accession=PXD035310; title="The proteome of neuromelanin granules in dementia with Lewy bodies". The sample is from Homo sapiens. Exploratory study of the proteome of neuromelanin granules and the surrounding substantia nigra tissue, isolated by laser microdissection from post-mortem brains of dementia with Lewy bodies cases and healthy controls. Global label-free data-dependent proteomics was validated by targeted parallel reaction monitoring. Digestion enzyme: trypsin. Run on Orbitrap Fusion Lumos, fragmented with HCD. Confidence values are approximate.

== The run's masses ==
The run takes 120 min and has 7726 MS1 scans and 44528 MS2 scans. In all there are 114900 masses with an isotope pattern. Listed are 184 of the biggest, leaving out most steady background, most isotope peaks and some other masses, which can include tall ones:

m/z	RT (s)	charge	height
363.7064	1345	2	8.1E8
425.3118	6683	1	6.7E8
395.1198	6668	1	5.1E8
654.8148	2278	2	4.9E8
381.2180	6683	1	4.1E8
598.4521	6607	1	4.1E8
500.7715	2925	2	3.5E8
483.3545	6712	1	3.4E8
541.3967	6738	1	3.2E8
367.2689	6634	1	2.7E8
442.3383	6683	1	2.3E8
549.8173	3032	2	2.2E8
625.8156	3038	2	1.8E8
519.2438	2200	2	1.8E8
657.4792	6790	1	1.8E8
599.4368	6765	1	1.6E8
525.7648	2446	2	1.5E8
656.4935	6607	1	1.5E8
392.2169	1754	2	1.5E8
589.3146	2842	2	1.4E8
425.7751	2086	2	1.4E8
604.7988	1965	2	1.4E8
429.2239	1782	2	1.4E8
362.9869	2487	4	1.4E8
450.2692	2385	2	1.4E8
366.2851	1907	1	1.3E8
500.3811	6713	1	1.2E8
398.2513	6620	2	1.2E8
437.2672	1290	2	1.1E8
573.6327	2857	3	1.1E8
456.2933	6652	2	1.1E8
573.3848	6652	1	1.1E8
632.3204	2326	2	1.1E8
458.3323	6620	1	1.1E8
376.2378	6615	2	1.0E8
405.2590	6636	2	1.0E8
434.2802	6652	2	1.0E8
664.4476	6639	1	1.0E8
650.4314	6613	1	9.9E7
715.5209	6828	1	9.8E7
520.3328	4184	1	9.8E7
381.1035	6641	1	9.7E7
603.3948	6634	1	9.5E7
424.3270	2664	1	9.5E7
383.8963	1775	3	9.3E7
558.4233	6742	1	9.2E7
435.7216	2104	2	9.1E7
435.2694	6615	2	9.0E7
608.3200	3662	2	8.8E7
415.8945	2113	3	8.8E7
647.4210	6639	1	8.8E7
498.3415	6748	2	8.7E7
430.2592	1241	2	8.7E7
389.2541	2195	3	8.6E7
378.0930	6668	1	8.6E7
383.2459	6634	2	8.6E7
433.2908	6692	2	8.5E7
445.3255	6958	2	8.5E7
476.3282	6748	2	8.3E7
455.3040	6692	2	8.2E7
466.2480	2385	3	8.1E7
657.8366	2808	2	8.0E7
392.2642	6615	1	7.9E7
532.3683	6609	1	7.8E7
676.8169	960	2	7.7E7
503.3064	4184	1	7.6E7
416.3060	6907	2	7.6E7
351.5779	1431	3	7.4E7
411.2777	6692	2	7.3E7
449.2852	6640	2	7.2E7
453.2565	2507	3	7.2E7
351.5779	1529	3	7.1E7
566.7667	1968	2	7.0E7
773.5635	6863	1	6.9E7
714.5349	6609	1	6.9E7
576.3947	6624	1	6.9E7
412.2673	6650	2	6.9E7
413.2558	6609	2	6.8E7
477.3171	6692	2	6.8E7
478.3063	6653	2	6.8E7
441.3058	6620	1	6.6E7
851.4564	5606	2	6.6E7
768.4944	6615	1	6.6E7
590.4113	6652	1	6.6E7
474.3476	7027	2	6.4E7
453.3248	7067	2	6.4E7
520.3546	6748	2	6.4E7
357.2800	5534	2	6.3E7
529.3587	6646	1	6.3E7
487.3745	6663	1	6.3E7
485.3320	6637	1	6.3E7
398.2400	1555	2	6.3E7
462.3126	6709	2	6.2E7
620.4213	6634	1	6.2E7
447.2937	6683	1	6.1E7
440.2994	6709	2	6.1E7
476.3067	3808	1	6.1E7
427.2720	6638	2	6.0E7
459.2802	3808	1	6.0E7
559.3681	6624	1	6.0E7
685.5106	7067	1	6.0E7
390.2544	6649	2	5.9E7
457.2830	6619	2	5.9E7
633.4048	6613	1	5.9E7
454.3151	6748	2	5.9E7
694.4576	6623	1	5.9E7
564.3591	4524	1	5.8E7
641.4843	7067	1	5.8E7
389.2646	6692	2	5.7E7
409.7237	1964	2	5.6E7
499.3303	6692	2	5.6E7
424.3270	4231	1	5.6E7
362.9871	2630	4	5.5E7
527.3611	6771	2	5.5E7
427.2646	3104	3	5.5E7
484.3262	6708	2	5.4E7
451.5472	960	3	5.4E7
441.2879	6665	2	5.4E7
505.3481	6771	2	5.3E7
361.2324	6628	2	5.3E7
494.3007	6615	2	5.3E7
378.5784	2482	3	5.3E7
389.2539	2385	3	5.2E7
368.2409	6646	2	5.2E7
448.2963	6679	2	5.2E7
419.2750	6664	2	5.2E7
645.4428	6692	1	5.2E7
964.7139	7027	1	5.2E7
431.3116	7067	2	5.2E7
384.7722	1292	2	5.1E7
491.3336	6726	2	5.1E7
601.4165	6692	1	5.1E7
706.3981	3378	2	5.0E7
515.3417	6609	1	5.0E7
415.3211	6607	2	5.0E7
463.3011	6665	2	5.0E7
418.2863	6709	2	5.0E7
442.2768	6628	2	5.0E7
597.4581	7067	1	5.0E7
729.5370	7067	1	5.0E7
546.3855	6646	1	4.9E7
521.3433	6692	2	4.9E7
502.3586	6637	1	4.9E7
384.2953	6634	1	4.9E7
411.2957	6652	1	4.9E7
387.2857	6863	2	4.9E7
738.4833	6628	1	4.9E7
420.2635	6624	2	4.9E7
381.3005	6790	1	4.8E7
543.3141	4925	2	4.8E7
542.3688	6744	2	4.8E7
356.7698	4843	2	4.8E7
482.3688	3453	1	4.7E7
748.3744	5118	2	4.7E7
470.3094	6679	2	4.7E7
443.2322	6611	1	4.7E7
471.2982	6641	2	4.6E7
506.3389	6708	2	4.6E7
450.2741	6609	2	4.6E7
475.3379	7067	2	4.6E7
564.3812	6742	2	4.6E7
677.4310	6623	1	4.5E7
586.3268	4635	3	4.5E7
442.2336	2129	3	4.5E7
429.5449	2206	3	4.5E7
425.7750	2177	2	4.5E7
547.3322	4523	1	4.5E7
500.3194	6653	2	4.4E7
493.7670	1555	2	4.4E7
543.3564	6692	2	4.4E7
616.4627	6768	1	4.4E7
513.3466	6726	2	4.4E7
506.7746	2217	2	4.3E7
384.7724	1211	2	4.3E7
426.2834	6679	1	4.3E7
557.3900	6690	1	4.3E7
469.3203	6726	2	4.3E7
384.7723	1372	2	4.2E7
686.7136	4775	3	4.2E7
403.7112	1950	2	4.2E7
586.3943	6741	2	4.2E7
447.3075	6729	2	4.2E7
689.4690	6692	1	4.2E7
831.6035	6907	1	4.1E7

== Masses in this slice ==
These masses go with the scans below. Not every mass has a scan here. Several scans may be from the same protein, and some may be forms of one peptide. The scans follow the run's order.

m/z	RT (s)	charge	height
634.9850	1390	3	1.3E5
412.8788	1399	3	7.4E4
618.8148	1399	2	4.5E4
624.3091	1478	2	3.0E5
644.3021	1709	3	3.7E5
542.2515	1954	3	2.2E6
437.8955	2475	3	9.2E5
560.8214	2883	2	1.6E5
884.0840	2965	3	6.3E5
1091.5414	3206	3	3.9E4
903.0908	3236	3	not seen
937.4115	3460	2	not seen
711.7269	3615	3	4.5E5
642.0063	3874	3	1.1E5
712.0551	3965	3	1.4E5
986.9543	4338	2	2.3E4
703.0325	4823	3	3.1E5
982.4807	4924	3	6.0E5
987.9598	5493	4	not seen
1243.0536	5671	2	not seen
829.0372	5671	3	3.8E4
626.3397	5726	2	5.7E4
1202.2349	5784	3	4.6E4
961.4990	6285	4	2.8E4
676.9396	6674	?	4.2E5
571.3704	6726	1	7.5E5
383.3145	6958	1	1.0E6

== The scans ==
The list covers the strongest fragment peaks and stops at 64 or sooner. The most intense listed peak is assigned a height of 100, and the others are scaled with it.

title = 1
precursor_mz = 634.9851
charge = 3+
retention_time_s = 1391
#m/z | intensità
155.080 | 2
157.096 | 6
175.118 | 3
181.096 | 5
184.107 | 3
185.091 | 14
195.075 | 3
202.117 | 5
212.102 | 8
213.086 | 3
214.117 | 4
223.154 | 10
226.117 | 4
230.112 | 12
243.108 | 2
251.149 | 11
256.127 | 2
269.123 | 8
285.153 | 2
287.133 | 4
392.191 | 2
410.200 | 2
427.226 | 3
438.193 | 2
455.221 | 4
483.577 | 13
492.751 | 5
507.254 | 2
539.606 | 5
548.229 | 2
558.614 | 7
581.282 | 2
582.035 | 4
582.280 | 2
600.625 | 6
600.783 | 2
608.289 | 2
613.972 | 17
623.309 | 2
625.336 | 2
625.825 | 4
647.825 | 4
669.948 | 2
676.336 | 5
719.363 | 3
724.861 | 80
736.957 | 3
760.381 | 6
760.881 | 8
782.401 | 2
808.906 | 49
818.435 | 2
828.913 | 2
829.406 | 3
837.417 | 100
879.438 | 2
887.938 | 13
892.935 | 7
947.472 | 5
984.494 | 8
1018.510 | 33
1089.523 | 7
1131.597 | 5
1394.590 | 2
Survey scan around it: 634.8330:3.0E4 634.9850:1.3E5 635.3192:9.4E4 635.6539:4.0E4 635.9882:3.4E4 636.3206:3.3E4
Marked peaks:
* 837.42 = y18^2
* 724.86 = y15^2
* 808.91 = y17^2
* 887.94 = y19^2
* 230.11 = b2
* 212.10 = b2-H2O
* 760.88 = y16^2+i
* 269.12 = b3-H2O
* 558.61 = y18^3
* 760.38 = y16^2
* 676.34 = y14^2
* 539.61 = y17^3
* 202.12 = a2
* 287.13 = b3
* 455.22 = b5
* 226.12 = internal-GPA
* 647.83 = y13^2
* 427.23 = a5
* 175.12 = y1
* 256.13 = internal-TGP
* 625.34 = y7
* 155.08 = internal-GP
* 410.20 = internal-PGPTG
Candidates, best first: {"[Carbamidomethyl]-ATGPAPGPTGEREPAAGPGR": "speculative, 35%", "something else": "fair, 65%"}

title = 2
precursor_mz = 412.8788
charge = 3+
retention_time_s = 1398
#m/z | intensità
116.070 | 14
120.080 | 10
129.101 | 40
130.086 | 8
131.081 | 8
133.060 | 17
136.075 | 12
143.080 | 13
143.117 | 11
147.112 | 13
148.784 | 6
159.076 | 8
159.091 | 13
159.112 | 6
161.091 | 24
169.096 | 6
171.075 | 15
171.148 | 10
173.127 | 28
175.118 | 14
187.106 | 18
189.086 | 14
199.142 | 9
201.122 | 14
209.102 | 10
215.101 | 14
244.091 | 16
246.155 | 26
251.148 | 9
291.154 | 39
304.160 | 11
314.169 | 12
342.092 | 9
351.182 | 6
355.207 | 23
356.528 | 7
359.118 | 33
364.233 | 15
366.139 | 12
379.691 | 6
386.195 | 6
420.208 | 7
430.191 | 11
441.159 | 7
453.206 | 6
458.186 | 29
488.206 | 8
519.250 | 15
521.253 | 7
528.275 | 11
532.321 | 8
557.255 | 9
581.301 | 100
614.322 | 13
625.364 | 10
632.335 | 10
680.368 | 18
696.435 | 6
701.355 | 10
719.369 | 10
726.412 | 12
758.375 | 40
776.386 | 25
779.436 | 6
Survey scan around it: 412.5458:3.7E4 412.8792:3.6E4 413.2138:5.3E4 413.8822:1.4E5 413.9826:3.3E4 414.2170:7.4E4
Marked peaks:
* 581.30 = y5
* 129.10 = y1-H2O
* 291.15 = y5^2
* 359.12 = b3
* 458.19 = b4
* 355.21 = y3
* 680.37 = y6
* 244.09 = b2
* 201.12 = y2-NH3
* 147.11 = y1
* 314.17 = internal-DVV
* 430.19 = a4
* 557.26 = b5
* 342.09 = b3-NH3
* 130.09 = y1-NH3
* 441.16 = b4-NH3
* 779.44 = y7
Candidates, best first: {"DQDVVVPEHAK": "firm, 99%"}

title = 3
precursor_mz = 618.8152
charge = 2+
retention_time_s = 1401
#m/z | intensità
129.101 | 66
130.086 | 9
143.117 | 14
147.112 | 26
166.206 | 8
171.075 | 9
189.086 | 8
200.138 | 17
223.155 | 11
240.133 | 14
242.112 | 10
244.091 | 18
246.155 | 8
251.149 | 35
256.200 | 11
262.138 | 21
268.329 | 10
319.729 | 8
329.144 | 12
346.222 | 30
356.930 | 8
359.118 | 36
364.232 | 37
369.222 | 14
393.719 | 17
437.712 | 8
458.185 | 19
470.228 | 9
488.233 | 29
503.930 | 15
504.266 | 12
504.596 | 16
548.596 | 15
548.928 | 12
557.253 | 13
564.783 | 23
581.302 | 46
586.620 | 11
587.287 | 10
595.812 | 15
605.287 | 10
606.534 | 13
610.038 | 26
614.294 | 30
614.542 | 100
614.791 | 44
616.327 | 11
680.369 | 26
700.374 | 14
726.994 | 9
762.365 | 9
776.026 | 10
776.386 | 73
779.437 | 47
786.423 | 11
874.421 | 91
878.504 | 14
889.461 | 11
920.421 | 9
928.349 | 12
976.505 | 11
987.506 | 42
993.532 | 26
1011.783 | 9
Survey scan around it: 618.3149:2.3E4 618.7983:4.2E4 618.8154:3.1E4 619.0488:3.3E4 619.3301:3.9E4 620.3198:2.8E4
The same neutral mass as scan 2, in a different charge state and at about the same time. Shared peaks include that scan's b2, b3, b4, b5, y1, y5, y6 and y7.
Marked peaks:
* 129.10 = y1-H2O
* 779.44 = y7
* 581.30 = y5
* 359.12 = b3
* 147.11 = y1
* 993.53 = y9
* 680.37 = y6
* 458.19 = b4
* 244.09 = b2
* 200.14 = y2-H2O
* 878.50 = y8
* 557.25 = b5
* 976.51 = y9-NH3
* 130.09 = y1-NH3
Candidates, best first: {"DQDVVVPEHAK": "firm, 99%"}

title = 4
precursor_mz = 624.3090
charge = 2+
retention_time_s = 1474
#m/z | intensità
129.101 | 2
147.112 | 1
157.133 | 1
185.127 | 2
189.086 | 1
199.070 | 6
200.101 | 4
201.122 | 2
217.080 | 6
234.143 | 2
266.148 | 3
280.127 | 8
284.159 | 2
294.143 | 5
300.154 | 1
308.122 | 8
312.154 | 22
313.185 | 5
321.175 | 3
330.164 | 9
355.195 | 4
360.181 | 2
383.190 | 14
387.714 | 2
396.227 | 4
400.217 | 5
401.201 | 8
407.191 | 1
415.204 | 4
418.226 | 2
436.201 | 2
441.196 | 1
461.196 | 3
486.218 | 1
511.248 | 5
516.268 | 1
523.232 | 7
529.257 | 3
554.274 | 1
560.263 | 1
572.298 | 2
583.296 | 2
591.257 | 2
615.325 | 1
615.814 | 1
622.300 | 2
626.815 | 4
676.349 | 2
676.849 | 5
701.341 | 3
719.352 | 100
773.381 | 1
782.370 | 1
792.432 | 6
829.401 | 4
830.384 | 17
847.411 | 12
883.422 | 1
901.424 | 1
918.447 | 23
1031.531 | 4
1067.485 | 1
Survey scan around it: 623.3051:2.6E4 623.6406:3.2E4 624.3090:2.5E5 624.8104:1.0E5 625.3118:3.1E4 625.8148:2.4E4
Marked peaks:
* 719.35 = y7
* 918.45 = y9
* 312.15 = b3-H2O
* 830.38 = y8-NH3
* 383.19 = b4-H2O
* 847.41 = y8
* 330.16 = b3
* 401.20 = b4
* 523.23 = y5
* 199.07 = b2-H2O
* 217.08 = b2
* 400.22 = internal-SLAQ
* 313.19 = internal-LAQ
* 511.25 = b5-H2O
* 1031.53 = y10
* 200.10 = internal-AQ
* 415.20 = y8-H2O^2
* 829.40 = y8-H2O
* 321.18 = y3
* 529.26 = b5
* 701.34 = y7-H2O
* 266.15 = internal-PVS-H2O
* 622.30 = y6
* 284.16 = internal-PVS
* 360.18 = y7^2
* 201.12 = internal-SL
* 129.10 = y1-H2O
* 436.20 = y4
* 185.13 = internal-LA
* 234.14 = y2
* 516.27 = y10^2
* 147.11 = y1
* 901.42 = y9-NH3
* 486.22 = internal-PVSDS
* 189.09 = a2
* 157.13 = internal-LA-CO
Candidates, best first: {"ESLAQPVSDSSK": "firm, 99%"}

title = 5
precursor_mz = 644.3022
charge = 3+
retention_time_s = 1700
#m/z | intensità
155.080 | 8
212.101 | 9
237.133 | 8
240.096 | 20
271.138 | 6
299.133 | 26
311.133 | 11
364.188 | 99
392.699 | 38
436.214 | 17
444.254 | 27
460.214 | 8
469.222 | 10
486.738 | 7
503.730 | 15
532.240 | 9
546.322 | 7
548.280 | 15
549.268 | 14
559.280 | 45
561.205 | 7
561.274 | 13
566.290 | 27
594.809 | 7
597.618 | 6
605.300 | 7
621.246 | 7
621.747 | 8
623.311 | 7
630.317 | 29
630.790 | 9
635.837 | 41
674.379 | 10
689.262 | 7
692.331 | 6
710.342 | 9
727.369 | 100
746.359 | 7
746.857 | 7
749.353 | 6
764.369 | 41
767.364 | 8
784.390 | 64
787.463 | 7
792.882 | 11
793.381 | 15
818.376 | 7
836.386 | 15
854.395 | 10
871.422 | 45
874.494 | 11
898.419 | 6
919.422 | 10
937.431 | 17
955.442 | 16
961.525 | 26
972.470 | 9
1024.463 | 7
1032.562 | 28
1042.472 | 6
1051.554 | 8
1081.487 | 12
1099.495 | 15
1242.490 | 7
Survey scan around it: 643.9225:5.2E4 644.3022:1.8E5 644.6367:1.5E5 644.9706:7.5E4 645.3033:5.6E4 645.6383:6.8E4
Marked peaks: no ion series assigned
Candidates, best first: unknown

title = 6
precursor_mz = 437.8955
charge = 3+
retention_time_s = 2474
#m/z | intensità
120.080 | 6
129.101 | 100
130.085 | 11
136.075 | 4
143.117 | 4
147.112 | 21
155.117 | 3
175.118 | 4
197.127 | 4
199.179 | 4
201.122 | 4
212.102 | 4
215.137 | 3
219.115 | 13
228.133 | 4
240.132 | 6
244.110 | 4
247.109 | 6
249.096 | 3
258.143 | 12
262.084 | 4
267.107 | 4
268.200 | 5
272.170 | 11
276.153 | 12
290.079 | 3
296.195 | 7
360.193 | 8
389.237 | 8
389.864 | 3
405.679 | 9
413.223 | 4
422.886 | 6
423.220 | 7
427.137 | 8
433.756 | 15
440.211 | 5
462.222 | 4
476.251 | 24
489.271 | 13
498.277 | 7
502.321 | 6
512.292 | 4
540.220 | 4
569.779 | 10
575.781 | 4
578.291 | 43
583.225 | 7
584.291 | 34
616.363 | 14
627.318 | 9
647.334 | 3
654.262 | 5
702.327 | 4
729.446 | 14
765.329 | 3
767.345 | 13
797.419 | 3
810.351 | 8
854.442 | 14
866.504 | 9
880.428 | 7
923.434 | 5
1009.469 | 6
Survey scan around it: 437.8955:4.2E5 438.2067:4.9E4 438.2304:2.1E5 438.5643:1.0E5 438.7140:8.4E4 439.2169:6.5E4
Marked peaks:
* 129.10 = a1
* 578.29 = y9^2
* 147.11 = y1
* 433.76 = y7^2
* 616.36 = y5
* 729.45 = y6
* 489.27 = y8-H2O^2
* 258.14 = y2-H2O
* 276.15 = y2
* 130.09 = y1-NH3
* 569.78 = y9-NH3^2
* 866.50 = y7
* 405.68 = b6^2
* 389.24 = y3
* 810.35 = b6
* 427.14 = internal-C[Carbamidomethyl]EH
* 583.23 = b4
* 498.28 = y8^2
* 502.32 = y4
* 923.43 = b7
* 267.11 = internal-EH
* 228.13 = internal-LN
* 262.08 = internal-C[Carbamidomethyl]E-CO
* 462.22 = b7^2
* 540.22 = internal-C[Carbamidomethyl]EHL
* 249.10 = internal-EH-H2O
* 290.08 = internal-C[Carbamidomethyl]E
Candidates, best first: {"[Carbamidomethyl]-VC[Carbamidomethyl]EHLNLLEK": "good, 85%", "something else": "speculative, 15%"}

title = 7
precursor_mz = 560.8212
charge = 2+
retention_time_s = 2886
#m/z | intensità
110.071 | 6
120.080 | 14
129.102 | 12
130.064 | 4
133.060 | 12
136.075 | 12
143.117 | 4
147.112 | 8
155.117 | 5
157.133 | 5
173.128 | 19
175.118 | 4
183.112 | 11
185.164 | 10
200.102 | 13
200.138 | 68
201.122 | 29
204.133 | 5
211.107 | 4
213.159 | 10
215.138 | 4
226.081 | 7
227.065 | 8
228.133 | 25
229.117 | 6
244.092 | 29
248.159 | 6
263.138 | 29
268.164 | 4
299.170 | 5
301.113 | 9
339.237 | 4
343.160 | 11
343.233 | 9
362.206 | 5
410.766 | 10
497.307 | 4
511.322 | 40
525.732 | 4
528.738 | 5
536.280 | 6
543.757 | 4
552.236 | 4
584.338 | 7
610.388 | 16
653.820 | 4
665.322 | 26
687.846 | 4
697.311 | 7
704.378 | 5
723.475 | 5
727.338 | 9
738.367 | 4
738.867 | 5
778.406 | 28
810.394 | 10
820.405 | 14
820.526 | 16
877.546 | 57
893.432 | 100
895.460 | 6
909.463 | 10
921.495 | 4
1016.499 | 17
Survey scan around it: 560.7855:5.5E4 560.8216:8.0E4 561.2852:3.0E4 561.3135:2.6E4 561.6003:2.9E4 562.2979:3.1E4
Marked peaks:
* 877.55 = y9
* 511.32 = y5
* 244.09 = b2
* 778.41 = b8
* 820.53 = y8
* 610.39 = y6
* 129.10 = y1-H2O
* 410.77 = y8^2
* 343.23 = y3
* 301.11 = b3
* 227.07 = b2-NH3
* 147.11 = y1
* 226.08 = b2-H2O
* 723.48 = y7
* 268.16 = internal-GPI
Candidates, best first: {"DQGPIVPAPVK": "firm, 99%"}

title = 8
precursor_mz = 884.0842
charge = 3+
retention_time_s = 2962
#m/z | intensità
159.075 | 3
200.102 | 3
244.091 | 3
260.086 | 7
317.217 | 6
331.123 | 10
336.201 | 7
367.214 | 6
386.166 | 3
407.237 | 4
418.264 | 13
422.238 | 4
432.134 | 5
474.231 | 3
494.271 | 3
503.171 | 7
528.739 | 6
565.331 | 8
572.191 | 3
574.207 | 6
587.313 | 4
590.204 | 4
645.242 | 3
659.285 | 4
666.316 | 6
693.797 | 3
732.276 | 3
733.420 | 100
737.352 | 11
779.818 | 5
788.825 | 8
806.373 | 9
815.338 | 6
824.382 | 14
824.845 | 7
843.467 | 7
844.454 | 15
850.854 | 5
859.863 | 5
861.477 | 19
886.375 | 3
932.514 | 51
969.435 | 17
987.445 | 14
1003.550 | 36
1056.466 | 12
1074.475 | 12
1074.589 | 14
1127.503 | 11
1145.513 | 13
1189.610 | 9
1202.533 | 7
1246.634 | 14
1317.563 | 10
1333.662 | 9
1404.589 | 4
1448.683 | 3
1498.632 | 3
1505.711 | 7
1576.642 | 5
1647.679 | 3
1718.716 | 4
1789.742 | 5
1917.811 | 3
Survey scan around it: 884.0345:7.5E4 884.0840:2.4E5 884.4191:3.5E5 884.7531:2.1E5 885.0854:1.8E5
Marked peaks:
* 733.42 = y7
* 932.51 = y9
* 1003.55 = y10
* 861.48 = y8
* 969.44 = b10-H2O
* 844.45 = y8-NH3
* 1246.63 = y13
* 987.45 = b10
* 1074.59 = y11
* 824.38 = b9
* 418.26 = y4
* 1145.51 = b12
* 1074.48 = b11
* 1056.47 = b11-H2O
* 1127.50 = b12-H2O
* 737.35 = b8
* 1317.56 = b14
* 331.12 = internal-ASGD
* 1189.61 = y12
* 806.37 = b9-H2O
* 1333.66 = y14
* 788.83 = b17^2
* 565.33 = y5
* 1202.53 = b13
* 260.09 = internal-SGD
* 336.20 = b3
* 1505.71 = y16
* 843.47 = y8-H2O
* 317.22 = y3
* 666.32 = b7
* 815.34 = b18-H2O^2
* 528.74 = b11-H2O^2
* 367.21 = y7^2
* 779.82 = b17-H2O^2
* 859.86 = b19^2
* 850.85 = b19-H2O^2
* 1576.64 = b17
* 1789.74 = b20
* 422.24 = y8-H2O^2
* 587.31 = internal-PAFTGI
* 407.24 = b4
* 1718.72 = b19
* 1404.59 = b15
* 659.29 = b14^2
* 1448.68 = y15
* 886.38 = b20-H2O^2
* 244.09 = internal-GDA
* 1917.81 = b21
* 494.27 = b5
* 1647.68 = b18
* 474.23 = internal-PAFTG
* 693.80 = b15-H2O^2
* 200.10 = internal-AQ
* 159.08 = internal-AS
Candidates, best first: {"VVHASGDASYSAGDSGDAAAQPAFTGIK": "firm, 99%"}

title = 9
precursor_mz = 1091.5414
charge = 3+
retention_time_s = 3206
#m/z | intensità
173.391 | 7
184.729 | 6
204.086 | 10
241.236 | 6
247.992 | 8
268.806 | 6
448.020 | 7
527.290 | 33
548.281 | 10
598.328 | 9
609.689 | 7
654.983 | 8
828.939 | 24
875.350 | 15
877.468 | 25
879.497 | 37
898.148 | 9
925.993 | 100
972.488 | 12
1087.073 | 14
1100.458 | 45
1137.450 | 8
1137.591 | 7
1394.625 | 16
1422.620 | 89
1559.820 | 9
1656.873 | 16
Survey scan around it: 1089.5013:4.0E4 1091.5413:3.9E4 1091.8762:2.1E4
Marked peaks:
* 925.99 = y18^2
* 1422.62 = b13
* 1100.46 = b10
* 879.50 = y9
* 527.29 = y5
* 877.47 = y17^2
* 828.94 = y16^2
* 1656.87 = y16
* 1394.63 = a13
* 875.35 = b7
* 1087.07 = y21^2
* 548.28 = internal-PPPQQ
* 598.33 = y6
* 1559.82 = y15
Candidates, best first: {"[Carbamidomethyl]-YSEATEHPGAPPQPPPPQQQAQPALAPPSAR": "speculative, 25%", "YSEATEH[Carbamidomethyl]PGAPPQPPPPQQQAQPALAPPSAR": "speculative, 5%", "something else": "fair, 70%"}

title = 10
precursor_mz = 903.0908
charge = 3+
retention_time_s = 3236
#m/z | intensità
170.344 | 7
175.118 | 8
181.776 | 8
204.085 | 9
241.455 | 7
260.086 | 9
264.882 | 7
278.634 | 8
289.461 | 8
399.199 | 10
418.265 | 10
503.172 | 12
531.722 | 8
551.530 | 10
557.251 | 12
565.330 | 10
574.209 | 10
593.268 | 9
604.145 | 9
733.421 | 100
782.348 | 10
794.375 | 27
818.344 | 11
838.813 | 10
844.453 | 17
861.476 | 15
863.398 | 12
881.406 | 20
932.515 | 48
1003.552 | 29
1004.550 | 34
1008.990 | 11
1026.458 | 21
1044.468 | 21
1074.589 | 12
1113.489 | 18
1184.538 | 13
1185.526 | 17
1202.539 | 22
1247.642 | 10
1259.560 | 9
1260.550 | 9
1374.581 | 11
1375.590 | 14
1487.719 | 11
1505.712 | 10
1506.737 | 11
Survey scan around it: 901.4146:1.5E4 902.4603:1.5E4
Marked peaks:
* 733.42 = y7
* 932.52 = y9
* 1004.55 = y10+i
* 1003.55 = y10
* 794.38 = b8
* 1202.54 = b12
* 1026.46 = b10-H2O
* 1044.47 = b10
* 881.41 = b9
* 1113.49 = b11-H2O
* 844.45 = y8-NH3
* 861.48 = y8
* 1375.59 = b14+i
* 1074.59 = y11
* 863.40 = b9-H2O
* 557.25 = b11-H2O^2
* 1374.58 = b14
* 565.33 = y5
* 418.27 = y4
* 1505.71 = y16
* 1259.56 = b13
* 260.09 = internal-SGD
Candidates, best first: {"[Carbamidomethyl]-VVHASGDASYSAGDSGDAAAQPAFTGIK": "speculative, 20%", "VVH[Carbamidomethyl]ASGDASYSAGDSGDAAAQPAFTGIK": "speculative, 10%", "something else": "fair, 70%"}

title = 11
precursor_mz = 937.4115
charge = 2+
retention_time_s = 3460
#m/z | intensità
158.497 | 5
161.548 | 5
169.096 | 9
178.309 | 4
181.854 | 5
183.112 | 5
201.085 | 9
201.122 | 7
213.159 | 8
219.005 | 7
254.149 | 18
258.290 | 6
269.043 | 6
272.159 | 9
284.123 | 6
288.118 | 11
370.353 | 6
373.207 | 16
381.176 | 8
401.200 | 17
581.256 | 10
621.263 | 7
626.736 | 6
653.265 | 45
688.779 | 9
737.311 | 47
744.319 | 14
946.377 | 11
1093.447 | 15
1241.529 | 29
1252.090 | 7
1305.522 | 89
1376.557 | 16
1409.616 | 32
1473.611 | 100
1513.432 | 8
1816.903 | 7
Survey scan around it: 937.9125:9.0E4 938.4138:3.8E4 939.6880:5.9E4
Marked peaks:
* 1473.61 = y13
* 1305.52 = y11
* 737.31 = y13^2
* 653.27 = y11^2
* 1409.62 = y13-CH4SO
* 1241.53 = y11-CH4SO
* 254.15 = b3-H2O
* 401.20 = b4
* 373.21 = a4
* 1376.56 = y12
* 1093.45 = y9
* 744.32 = y6
* 946.38 = y8
* 288.12 = internal-SAE
* 581.26 = y5
* 169.10 = internal-PA
* 272.16 = b3
* 688.78 = y12^2
* 201.09 = internal-AE
* 381.18 = internal-PAPD
* 201.12 = b2
* 621.26 = y11-CH4SO^2
* 284.12 = internal-APD
* 183.11 = b2-H2O
Candidates, best first: {"LSAEPAPDFSDYSEM[Oxidation]AK": "firm, 99%"}

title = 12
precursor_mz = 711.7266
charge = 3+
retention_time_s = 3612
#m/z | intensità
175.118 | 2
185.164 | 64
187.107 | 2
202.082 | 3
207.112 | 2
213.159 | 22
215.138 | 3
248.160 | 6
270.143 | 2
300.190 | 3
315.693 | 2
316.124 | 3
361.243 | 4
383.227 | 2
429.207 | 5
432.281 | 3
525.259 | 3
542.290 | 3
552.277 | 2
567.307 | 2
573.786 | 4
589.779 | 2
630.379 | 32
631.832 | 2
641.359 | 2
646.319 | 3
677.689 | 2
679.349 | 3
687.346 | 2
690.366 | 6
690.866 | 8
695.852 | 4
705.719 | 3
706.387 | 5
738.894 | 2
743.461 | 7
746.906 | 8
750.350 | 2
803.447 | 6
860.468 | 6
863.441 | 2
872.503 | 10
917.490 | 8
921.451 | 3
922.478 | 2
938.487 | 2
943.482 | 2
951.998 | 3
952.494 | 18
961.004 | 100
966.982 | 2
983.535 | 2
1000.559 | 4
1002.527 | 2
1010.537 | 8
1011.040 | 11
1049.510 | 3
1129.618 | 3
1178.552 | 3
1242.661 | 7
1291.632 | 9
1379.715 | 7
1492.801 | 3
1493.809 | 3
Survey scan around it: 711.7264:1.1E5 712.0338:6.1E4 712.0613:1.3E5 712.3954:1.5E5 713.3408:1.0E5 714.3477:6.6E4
Marked peaks:
* 961.00 = y17^2
* 185.16 = a2
* 630.38 = y6
* 213.16 = b2
* 952.49 = y17-NH3^2
* 1011.04 = y18^2+i
* 872.50 = y8
* 746.91 = y13^2
* 690.87 = y12^2+i
* 1010.54 = y18^2
* 917.49 = y16^2
* 1379.72 = y12
* 743.46 = y7
* 1242.66 = y11
* 860.47 = y15^2
* 690.37 = y12^2
* 248.16 = y2
* 803.45 = y14^2
* 429.21 = internal-SNNI
* 1000.56 = y9
* 695.85 = b12^2
* 361.24 = y3
* 952.00 = y17-H2O^2
* 1493.81 = y13+i
* 1492.80 = y13
* 300.19 = b3
* 202.08 = internal-SN
* 432.28 = y4
* 316.12 = internal-SNN
* 215.14 = internal-LT
* 705.72 = parent-H2O^3
* 270.14 = internal-PTA
* 383.23 = internal-LPTA
* 567.31 = b10^2
* 983.54 = y9-NH3
* 187.11 = internal-VS
* 315.69 = y6^2
* 687.35 = b12-NH3^2
* 641.36 = b6
Candidates, best first: {"LVSNNILHNQQELPTALTK": "firm, 99%"}

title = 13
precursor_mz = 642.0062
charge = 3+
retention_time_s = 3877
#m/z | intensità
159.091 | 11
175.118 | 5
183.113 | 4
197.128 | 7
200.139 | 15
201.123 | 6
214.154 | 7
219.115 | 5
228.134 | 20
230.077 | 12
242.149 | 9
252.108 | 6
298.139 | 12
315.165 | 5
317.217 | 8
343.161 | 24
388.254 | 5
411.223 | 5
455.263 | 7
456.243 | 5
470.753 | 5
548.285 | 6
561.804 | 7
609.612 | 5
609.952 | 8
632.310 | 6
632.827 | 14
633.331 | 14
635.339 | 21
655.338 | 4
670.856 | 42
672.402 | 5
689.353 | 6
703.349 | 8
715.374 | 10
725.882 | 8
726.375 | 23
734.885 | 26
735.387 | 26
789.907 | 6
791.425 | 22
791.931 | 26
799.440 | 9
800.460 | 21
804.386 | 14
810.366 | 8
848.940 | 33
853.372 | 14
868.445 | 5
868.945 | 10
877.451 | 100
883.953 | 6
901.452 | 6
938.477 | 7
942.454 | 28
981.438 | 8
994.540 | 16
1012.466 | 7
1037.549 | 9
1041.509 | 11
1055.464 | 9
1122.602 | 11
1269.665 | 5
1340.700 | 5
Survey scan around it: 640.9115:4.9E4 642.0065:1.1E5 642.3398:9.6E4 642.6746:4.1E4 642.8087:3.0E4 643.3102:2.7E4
Marked peaks:
* 877.45 = y18^2
* 670.86 = y14^2
* 848.94 = y17^2
* 735.39 = y15^2+i
* 791.93 = y16^2+i
* 734.89 = y15^2
* 343.16 = b3
* 726.38 = y15-NH3^2
* 791.43 = y16^2
* 800.46 = y9
* 635.34 = y13^2
* 228.13 = b2
* 994.54 = y11
* 200.14 = a2
* 1122.60 = y12
* 868.95 = y18-NH3^2
* 242.15 = internal-LQ
* 317.22 = y3
* 561.80 = y12^2
* 214.15 = internal-LQ-CO
* 252.11 = internal-GHG
* 456.24 = b4
* 868.45 = y18-H2O^2
* 388.25 = y4
* 672.40 = y7
* 1340.70 = y14
* 1269.67 = y13
* 315.17 = a3
* 655.34 = b6
Candidates, best first: {"[Carbamidomethyl]-IGDLQAFQGHGAGNLAGLK": "fair, 75%", "something else": "speculative, 25%"}

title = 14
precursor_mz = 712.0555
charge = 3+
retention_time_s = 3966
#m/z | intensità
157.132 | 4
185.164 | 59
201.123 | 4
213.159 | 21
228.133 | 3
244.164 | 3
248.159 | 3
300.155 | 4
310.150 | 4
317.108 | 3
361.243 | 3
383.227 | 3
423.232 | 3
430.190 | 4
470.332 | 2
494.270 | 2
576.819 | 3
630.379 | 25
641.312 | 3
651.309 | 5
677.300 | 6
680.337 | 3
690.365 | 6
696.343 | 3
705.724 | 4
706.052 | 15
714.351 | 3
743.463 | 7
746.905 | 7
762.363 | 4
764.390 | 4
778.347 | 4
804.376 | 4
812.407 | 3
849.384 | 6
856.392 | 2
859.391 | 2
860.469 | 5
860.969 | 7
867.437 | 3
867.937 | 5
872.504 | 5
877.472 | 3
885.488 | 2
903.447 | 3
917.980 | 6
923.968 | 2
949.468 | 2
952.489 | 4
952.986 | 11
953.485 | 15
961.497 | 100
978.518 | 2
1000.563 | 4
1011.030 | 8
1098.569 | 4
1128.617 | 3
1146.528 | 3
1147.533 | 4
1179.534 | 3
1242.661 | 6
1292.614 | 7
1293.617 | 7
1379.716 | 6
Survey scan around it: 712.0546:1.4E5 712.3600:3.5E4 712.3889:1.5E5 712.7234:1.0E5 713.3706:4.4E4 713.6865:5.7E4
Compared with scan 12, the neutral mass is about 0.99 Da heavier. Recurring here: scan 12's y7, y8, y9, y11, y12, y12^2, y13^2 and y15^2. Shifted by that mass, divided by the ion's charge: scan 12's b12^2 to 696.34, y16^2 to 917.98, y17^2 to 961.50, y18^2 to 1011.03.
Marked peaks:
* 961.50 = y17^2
* 185.16 = a2
* 630.38 = y6
* 213.16 = b2
* 953.49 = y17-NH3^2+i
* 706.05 = parent-H2O^3
* 952.99 = y17-NH3^2
* 1011.03 = y18^2
* 746.91 = y13^2
* 860.97 = y15^2+i
* 743.46 = y7
* 917.98 = y16^2
* 690.37 = y12^2
* 1242.66 = y11
* 1379.72 = y12
* 860.47 = y15^2
* 872.50 = y8
* 430.19 = internal-SN[Deamidated]NI
* 1000.56 = y9
* 952.49 = y17-H2O^2
* 248.16 = y2
* 696.34 = b12^2
* 1128.62 = y10
* 383.23 = internal-LPTA
* 317.11 = internal-SN[Deamidated]N
* 228.13 = internal-NI
* 361.24 = y3
Candidates, best first: {"LVSN[Deamidated]NILHNQQELPTALTK": "fair, 80%", "LVSNN[Deamidated]ILHNQQELPTALTK": "speculative, 20%"}

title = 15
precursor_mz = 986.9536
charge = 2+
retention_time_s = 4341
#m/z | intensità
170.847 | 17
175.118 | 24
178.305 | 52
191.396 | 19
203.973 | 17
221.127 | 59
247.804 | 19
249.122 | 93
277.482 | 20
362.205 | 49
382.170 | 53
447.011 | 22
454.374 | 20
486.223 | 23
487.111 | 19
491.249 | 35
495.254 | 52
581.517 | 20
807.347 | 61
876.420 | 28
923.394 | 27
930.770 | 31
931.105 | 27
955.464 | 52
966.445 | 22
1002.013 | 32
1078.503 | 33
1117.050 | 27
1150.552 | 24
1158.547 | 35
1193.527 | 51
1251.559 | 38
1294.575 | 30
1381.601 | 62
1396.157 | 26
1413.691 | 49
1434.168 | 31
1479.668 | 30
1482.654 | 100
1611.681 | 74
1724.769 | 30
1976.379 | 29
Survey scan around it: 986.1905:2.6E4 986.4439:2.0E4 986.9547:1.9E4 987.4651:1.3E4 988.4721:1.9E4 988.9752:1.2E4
Marked peaks:
* 1482.65 = y13
* 249.12 = b2
* 1611.68 = y14
* 1381.60 = y12
* 807.35 = y6
* 221.13 = a2
* 1193.53 = y10
* 362.21 = b3
* 491.25 = b4
* 1078.50 = y9
* 1294.58 = y11
* 1724.77 = y15
Candidates, best first: {"TFLETSTDTAVTN[Deamidated]EWEK": "good, 90%"}

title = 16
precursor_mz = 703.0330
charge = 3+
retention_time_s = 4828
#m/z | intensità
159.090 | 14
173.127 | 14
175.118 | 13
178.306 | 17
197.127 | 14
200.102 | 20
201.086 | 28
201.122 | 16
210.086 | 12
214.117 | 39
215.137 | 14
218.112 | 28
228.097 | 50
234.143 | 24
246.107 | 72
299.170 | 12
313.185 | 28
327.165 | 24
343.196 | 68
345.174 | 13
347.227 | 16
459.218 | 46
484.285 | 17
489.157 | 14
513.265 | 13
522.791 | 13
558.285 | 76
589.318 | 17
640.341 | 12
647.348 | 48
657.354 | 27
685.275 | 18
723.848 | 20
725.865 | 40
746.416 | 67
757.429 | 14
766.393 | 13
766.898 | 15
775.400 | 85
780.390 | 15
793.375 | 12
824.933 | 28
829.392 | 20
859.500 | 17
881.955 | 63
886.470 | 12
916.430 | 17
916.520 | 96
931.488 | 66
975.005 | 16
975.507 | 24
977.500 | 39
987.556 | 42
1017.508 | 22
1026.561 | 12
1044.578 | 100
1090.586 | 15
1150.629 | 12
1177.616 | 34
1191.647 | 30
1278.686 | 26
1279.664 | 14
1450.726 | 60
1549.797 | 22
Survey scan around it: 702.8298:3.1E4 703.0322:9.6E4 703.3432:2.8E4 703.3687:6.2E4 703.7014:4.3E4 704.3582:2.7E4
Marked peaks:
* 1044.58 = y10
* 916.52 = y8
* 775.40 = y15^2
* 558.29 = b5
* 246.11 = b2
* 746.42 = y6
* 931.49 = y18^2
* 881.96 = y17^2
* 1450.73 = y14
* 228.10 = b2-H2O
* 647.35 = y5
* 459.22 = b4
* 987.56 = y9
* 725.87 = y14^2
* 214.12 = internal-VN
* 1191.65 = y11
* 824.93 = y16^2
* 313.19 = internal-VNV
* 218.11 = a2
* 657.35 = b6
* 1278.69 = y12
* 234.14 = y2
* 975.51 = y19^2+i
* 327.17 = b3-H2O
* 1549.80 = y15
* 916.43 = b9
* 859.50 = y7
* 484.29 = y4
* 975.01 = y19^2
* 201.12 = internal-LS
* 347.23 = y3
* 766.90 = y15-H2O^2+i
* 173.13 = internal-LS-CO
* 522.79 = y10^2
* 345.17 = b3
* 766.39 = y15-H2O^2
* 1026.56 = y10-H2O
* 299.17 = internal-GAGI
Candidates, best first: {"[Carbamidomethyl]-TSVNVVGDSFGAGIVYHLSK": "good, 85%", "something else": "speculative, 15%"}

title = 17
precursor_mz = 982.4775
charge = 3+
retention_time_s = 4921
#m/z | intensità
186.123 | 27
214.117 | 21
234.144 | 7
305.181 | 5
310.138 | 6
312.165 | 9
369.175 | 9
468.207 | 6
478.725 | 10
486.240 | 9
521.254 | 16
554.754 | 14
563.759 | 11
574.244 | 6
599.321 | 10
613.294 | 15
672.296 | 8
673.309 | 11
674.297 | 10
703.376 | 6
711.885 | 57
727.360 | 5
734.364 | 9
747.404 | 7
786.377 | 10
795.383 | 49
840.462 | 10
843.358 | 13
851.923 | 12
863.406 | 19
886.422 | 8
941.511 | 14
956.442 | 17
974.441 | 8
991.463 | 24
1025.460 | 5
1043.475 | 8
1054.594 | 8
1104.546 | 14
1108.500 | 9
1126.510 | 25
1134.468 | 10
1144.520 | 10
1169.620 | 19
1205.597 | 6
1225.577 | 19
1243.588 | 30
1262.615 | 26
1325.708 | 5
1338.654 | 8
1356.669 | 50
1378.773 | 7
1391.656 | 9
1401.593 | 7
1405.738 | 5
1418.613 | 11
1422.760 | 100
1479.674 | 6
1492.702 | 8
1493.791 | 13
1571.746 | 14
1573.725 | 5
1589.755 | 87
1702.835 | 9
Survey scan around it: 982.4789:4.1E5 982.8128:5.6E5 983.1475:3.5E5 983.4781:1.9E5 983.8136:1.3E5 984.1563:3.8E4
Marked peaks:
* 1589.76 = y15
* 1356.67 = b12
* 795.38 = y15^2
* 1243.59 = b11
* 186.12 = internal-NV-CO
* 1262.62 = y12
* 1126.51 = b10-H2O
* 991.46 = y9
* 214.12 = internal-NV
* 863.41 = y8
* 1225.58 = b11-H2O
* 956.44 = b8
* 521.25 = y5
* 613.29 = b11-H2O^2
* 1571.75 = y15-H2O
* 1104.55 = y10
* 843.36 = b7
* 851.92 = y16^2
* 563.76 = b10-H2O^2
* 478.73 = b8^2
* 1144.52 = b10
* 786.38 = y15-H2O^2
* 1391.66 = y13
* 734.36 = y7
* 1702.84 = y16
* 1338.65 = b12-H2O
* 1043.48 = b9
* 1492.70 = y14
* 974.44 = y9-NH3
* 672.30 = b5
* 234.14 = y2
* 1205.60 = y11
* 305.18 = y3
* 1025.46 = b9-H2O
* 727.36 = b13^2
Candidates, best first: {"EHEYLGNLSTVLPTEGTLQENVSEASK": "good, 90%"}

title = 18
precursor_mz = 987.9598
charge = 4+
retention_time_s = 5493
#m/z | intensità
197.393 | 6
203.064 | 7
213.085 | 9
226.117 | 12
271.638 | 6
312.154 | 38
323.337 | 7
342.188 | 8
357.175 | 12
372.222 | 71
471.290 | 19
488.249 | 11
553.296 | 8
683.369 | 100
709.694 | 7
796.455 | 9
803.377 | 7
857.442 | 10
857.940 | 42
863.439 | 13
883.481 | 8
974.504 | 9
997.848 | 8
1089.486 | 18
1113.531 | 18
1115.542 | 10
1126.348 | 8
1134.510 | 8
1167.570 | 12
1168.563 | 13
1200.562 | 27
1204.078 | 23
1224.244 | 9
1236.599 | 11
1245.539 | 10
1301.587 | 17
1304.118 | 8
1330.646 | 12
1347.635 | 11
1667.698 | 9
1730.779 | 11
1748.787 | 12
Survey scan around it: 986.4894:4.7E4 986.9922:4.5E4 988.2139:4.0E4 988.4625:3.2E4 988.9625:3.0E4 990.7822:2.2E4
Marked peaks:
* 683.37 = y6
* 372.22 = y3
* 312.15 = internal-VPD
* 1200.56 = y11
* 471.29 = y4
* 1113.53 = y10
* 1748.79 = b16
* 1330.65 = b12
* 226.12 = internal-QP
* 357.18 = b3
* 1347.64 = y12
* 1730.78 = b16-H2O
* 213.09 = internal-PD
* 796.46 = y7
* 553.30 = b5
* 883.48 = y8
* 342.19 = y6^2
* 203.06 = internal-DS
Candidates, best first: {"VEQPVPDHSELVEDSSPDSEPVDLFSDDSIPDVPQK selected as M+1": "good, 90%"}

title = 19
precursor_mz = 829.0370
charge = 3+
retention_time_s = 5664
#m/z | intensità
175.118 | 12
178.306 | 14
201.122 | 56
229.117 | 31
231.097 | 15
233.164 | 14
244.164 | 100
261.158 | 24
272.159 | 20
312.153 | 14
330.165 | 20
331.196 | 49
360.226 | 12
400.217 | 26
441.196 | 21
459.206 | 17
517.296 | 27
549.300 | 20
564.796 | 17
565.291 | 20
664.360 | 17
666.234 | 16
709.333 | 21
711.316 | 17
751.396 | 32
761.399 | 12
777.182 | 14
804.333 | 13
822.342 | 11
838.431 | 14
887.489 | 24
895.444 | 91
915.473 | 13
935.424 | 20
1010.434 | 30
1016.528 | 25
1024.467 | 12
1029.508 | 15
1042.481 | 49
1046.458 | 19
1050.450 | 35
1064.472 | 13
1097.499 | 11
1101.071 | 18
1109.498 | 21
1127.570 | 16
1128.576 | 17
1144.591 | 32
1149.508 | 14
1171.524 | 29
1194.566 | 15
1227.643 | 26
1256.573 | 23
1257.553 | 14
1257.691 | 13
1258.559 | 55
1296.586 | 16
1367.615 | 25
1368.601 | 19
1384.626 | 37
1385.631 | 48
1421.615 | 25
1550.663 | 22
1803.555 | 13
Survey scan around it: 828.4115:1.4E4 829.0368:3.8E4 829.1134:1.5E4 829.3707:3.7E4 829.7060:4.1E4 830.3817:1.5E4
Marked peaks:
* 244.16 = y2
* 895.44 = y9
* 201.12 = a2
* 1258.56 = y12
* 331.20 = y3
* 1042.48 = y10
* 751.40 = y7
* 229.12 = b2
* 1171.52 = y11
* 517.30 = y5
* 1421.62 = y13
* 1550.66 = y14
* 441.20 = b4-H2O
* 935.42 = b8
* 330.17 = b3
* 1046.46 = b9-H2O
* 459.21 = b4
* 711.32 = y13^2
* 664.36 = y6
* 231.10 = internal-TE
* 838.43 = y8
* 312.15 = b3-H2O
* 804.33 = b7-H2O
* 1064.47 = b9
* 1024.47 = y10-H2O
* 822.34 = b7
Candidates, best first: {"DLTEFSELEYSEM[Oxidation]GSSFSVSPK": "firm, 99%"}

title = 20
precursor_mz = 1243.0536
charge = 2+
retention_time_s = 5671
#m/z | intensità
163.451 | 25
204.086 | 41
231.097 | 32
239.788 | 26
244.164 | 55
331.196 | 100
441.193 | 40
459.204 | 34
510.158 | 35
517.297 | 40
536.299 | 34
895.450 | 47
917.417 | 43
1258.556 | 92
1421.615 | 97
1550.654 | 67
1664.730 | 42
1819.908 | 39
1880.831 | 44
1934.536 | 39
Same neutral mass as scan 19, at another charge and at about the same time. Recurring here: that scan's b4, y2, y3, y5, y9, y12, y13 and y14.
Marked peaks:
* 331.20 = y3
* 1421.62 = y13
* 1258.56 = y12
* 1550.65 = y14
* 244.16 = y2
* 895.45 = y9
* 917.42 = b8-H2O
* 441.19 = b4-H2O
* 517.30 = y5
* 459.20 = b4
* 231.10 = internal-TE
Candidates, best first: {"DLTEFSELEYSEM[Oxidation]GSSFSVSPK": "good, 90%"}

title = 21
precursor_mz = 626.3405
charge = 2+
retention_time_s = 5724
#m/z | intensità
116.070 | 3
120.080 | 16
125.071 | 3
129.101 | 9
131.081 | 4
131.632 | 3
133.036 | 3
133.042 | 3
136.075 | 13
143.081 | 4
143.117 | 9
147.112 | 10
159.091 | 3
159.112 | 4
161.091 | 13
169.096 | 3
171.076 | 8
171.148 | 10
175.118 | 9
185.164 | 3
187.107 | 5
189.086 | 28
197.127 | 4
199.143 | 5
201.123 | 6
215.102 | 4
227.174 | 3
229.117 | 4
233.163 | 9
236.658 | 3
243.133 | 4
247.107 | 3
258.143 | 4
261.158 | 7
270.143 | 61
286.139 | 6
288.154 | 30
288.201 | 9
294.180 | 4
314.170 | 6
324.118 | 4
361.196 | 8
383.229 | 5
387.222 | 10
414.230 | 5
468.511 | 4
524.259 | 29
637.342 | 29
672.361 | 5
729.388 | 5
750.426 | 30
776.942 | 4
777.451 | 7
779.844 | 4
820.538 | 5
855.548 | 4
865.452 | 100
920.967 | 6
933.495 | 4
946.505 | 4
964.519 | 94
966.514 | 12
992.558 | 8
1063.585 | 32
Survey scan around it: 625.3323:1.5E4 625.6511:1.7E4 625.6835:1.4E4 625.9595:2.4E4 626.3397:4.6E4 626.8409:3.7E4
Marked peaks:
* 865.45 = y6
* 964.52 = y7
* 270.14 = b3-H2O
* 1063.59 = y8
* 288.15 = b3
* 750.43 = y5
* 524.26 = y3
* 637.34 = y4
* 189.09 = b2
* 161.09 = a2
* 136.08 = immonium Y
* 387.22 = b4
* 171.15 = internal-VV-CO
* 175.12 = y1
* 171.08 = b2-H2O
* 361.20 = y2
* 201.12 = internal-DL-CO
* 314.17 = internal-VVD
* 187.11 = internal-SV
* 199.14 = internal-VV
* 946.51 = y7-H2O
* 215.10 = internal-VD
* 159.11 = internal-SV-CO
* 229.12 = internal-DL
* 227.17 = internal-LL
* 159.09 = immonium W
* 169.10 = internal-SV-H2O
Candidates, best first: {"TSVVDLLYWR": "firm, 99%"}

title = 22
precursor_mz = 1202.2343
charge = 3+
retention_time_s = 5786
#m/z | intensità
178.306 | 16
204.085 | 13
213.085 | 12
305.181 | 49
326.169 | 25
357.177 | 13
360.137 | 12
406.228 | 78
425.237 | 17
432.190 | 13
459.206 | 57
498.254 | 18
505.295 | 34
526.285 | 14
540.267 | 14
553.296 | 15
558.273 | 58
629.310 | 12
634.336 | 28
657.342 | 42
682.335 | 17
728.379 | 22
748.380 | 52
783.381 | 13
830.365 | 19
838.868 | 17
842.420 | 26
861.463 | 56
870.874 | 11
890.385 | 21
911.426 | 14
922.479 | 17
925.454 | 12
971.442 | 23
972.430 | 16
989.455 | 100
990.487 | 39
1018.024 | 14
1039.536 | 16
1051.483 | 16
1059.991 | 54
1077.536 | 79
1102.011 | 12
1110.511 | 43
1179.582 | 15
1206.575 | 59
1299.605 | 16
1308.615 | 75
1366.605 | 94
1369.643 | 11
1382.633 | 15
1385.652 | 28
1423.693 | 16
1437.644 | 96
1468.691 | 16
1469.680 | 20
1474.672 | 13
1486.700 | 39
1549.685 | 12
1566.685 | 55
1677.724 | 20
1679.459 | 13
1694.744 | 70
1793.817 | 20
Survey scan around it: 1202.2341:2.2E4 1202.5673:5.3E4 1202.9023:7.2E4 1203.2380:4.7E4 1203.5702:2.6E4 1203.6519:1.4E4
Marked peaks:
* 989.46 = b9
* 1437.64 = y13
* 1366.61 = y12
* 1077.54 = y10
* 406.23 = y4
* 1308.62 = y24^2
* 1694.74 = y15
* 1206.58 = y11
* 558.27 = b5
* 459.21 = b4
* 861.46 = y8
* 1566.69 = y14
* 1059.99 = y19^2
* 748.38 = y7
* 305.18 = y3
* 1110.51 = y20^2
* 657.34 = b6
* 1486.70 = b14
* 505.30 = y5
* 634.34 = y6
* 1385.65 = b13
* 842.42 = b8
* 326.17 = internal-PDL
* 971.44 = b9-H2O
* 728.38 = b7
* 1793.82 = y16
* 1469.68 = b14-NH3
* 1677.72 = y15-NH3
* 498.25 = internal-PEGLT
* 682.34 = internal-PDLVQE
* 838.87 = y15-H2O^2
* 425.24 = internal-PDLV
* 1299.61 = y24-H2O^2
* 972.43 = b9-NH3
* 1051.48 = y19-NH3^2
* 1468.69 = b14-H2O
* 553.30 = internal-PDLVQ
* 540.27 = b5-H2O
* 1474.67 = y27^2
* 357.18 = internal-VQE
* 432.19 = internal-VANM[Oxidation]
* 360.14 = internal-TEE
* 925.45 = b9-CH4SO
* 1102.01 = y20-NH3^2
* 213.09 = internal-PD
Candidates, best first: {"VTEEVVANM[Oxidation]PEGLTPDLVQEAC[Carbamidomethyl]ESELNEVTGTK": "firm, 99%"}

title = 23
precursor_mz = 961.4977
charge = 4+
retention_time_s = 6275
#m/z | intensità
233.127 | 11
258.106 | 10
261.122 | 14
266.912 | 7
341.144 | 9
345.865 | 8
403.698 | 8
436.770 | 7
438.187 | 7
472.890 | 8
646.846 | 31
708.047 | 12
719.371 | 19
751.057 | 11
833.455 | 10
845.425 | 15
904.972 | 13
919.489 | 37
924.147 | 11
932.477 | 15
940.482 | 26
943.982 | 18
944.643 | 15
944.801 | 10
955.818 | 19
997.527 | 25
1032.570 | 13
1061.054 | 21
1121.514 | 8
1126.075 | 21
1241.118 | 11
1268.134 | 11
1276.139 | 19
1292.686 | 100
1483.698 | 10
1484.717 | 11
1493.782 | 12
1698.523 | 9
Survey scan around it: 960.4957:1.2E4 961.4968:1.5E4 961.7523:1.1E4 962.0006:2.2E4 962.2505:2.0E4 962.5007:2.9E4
Marked peaks: no ion series assigned
Candidates, best first: no peptide assigned

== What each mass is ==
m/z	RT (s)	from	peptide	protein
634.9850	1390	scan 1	[Carbamidomethyl]-ATGPAPGPTGEREPAAGPGR (only a guess)	MAP6, if the peptide is right
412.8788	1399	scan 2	DQDVVVPEHAK	MAP6
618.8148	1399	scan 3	DQDVVVPEHAK	MAP6
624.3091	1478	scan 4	ESLAQPVSDSSK	MAP6
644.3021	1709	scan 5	not assigned	-
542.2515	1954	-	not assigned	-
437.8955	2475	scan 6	[Carbamidomethyl]-VC[Carbamidomethyl]EHLNLLEK	EPB41L3 (or a close relative)
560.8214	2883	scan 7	DQGPIVPAPVK	MAP6
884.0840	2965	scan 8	VVHASGDASYSAGDSGDAAAQPAFTGIK	EPB41L3
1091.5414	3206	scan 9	[Carbamidomethyl]-YSEATEHPGAPPQPPPPQQQAQPALAPPSAR (only a guess)	MAP6, if the peptide is right
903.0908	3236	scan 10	[Carbamidomethyl]-VVHASGDASYSAGDSGDAAAQPAFTGIK (only a guess)	EPB41L3, if the peptide is right
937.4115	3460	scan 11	LSAEPAPDFSDYSEM[Oxidation]AK	RTN4
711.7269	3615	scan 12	LVSNNILHNQQELPTALTK	RTN4
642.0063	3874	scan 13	[Carbamidomethyl]-IGDLQAFQGHGAGNLAGLK (uncertain)	SLC3A2, if the peptide is right
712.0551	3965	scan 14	LVSN[Deamidated]NILHNQQELPTALTK (site uncertain)	RTN4
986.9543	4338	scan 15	TFLETSTDTAVTN[Deamidated]EWEK	EPB41L3
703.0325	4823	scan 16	[Carbamidomethyl]-TSVNVVGDSFGAGIVYHLSK	SLC1A2
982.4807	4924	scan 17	EHEYLGNLSTVLPTEGTLQENVSEASK	RTN4
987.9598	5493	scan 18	VEQPVPDHSELVEDSSPDSEPVDLFSDDSIPDVPQK selected as M+1	RTN4
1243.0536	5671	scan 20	DLTEFSELEYSEM[Oxidation]GSSFSVSPK	RTN4
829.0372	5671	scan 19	DLTEFSELEYSEM[Oxidation]GSSFSVSPK	RTN4
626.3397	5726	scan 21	TSVVDLLYWR	RTN4
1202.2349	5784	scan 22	VTEEVVANM[Oxidation]PEGLTPDLVQEAC[Carbamidomethyl]ESELNEVTGTK	RTN4
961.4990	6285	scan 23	not assigned	-
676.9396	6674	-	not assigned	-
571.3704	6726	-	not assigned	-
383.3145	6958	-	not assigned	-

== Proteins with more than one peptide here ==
- Scans 2, 3, 4 and 7: 3 peptides of Microtubule-associated protein 6 (MAP6, Q96JE9). These scans cover residues 439-450, 605-615 and 682-692 of its 813 residues. Scans 1 and 9 may belong here too.
- Scans 6, 8 and 15: 3 peptides of Band 4.1-like protein 3 (EPB41L3, Q9Y2J2). These scans cover residues 139-148, 741-757 and 863-890 of its 1087 residues. 1 of the peptides could also come from a close relative. Scan 10 may belong here too.
- Scans 11, 12, 14, 17, 18, 19, 20, 21 and 22: 7 peptides of Reticulon-4 (RTN4, Q9NQC3). These scans cover residues 248-274, 288-309, 334-352, 538-570, 707-759 and 1003-1012 of its 1192 residues.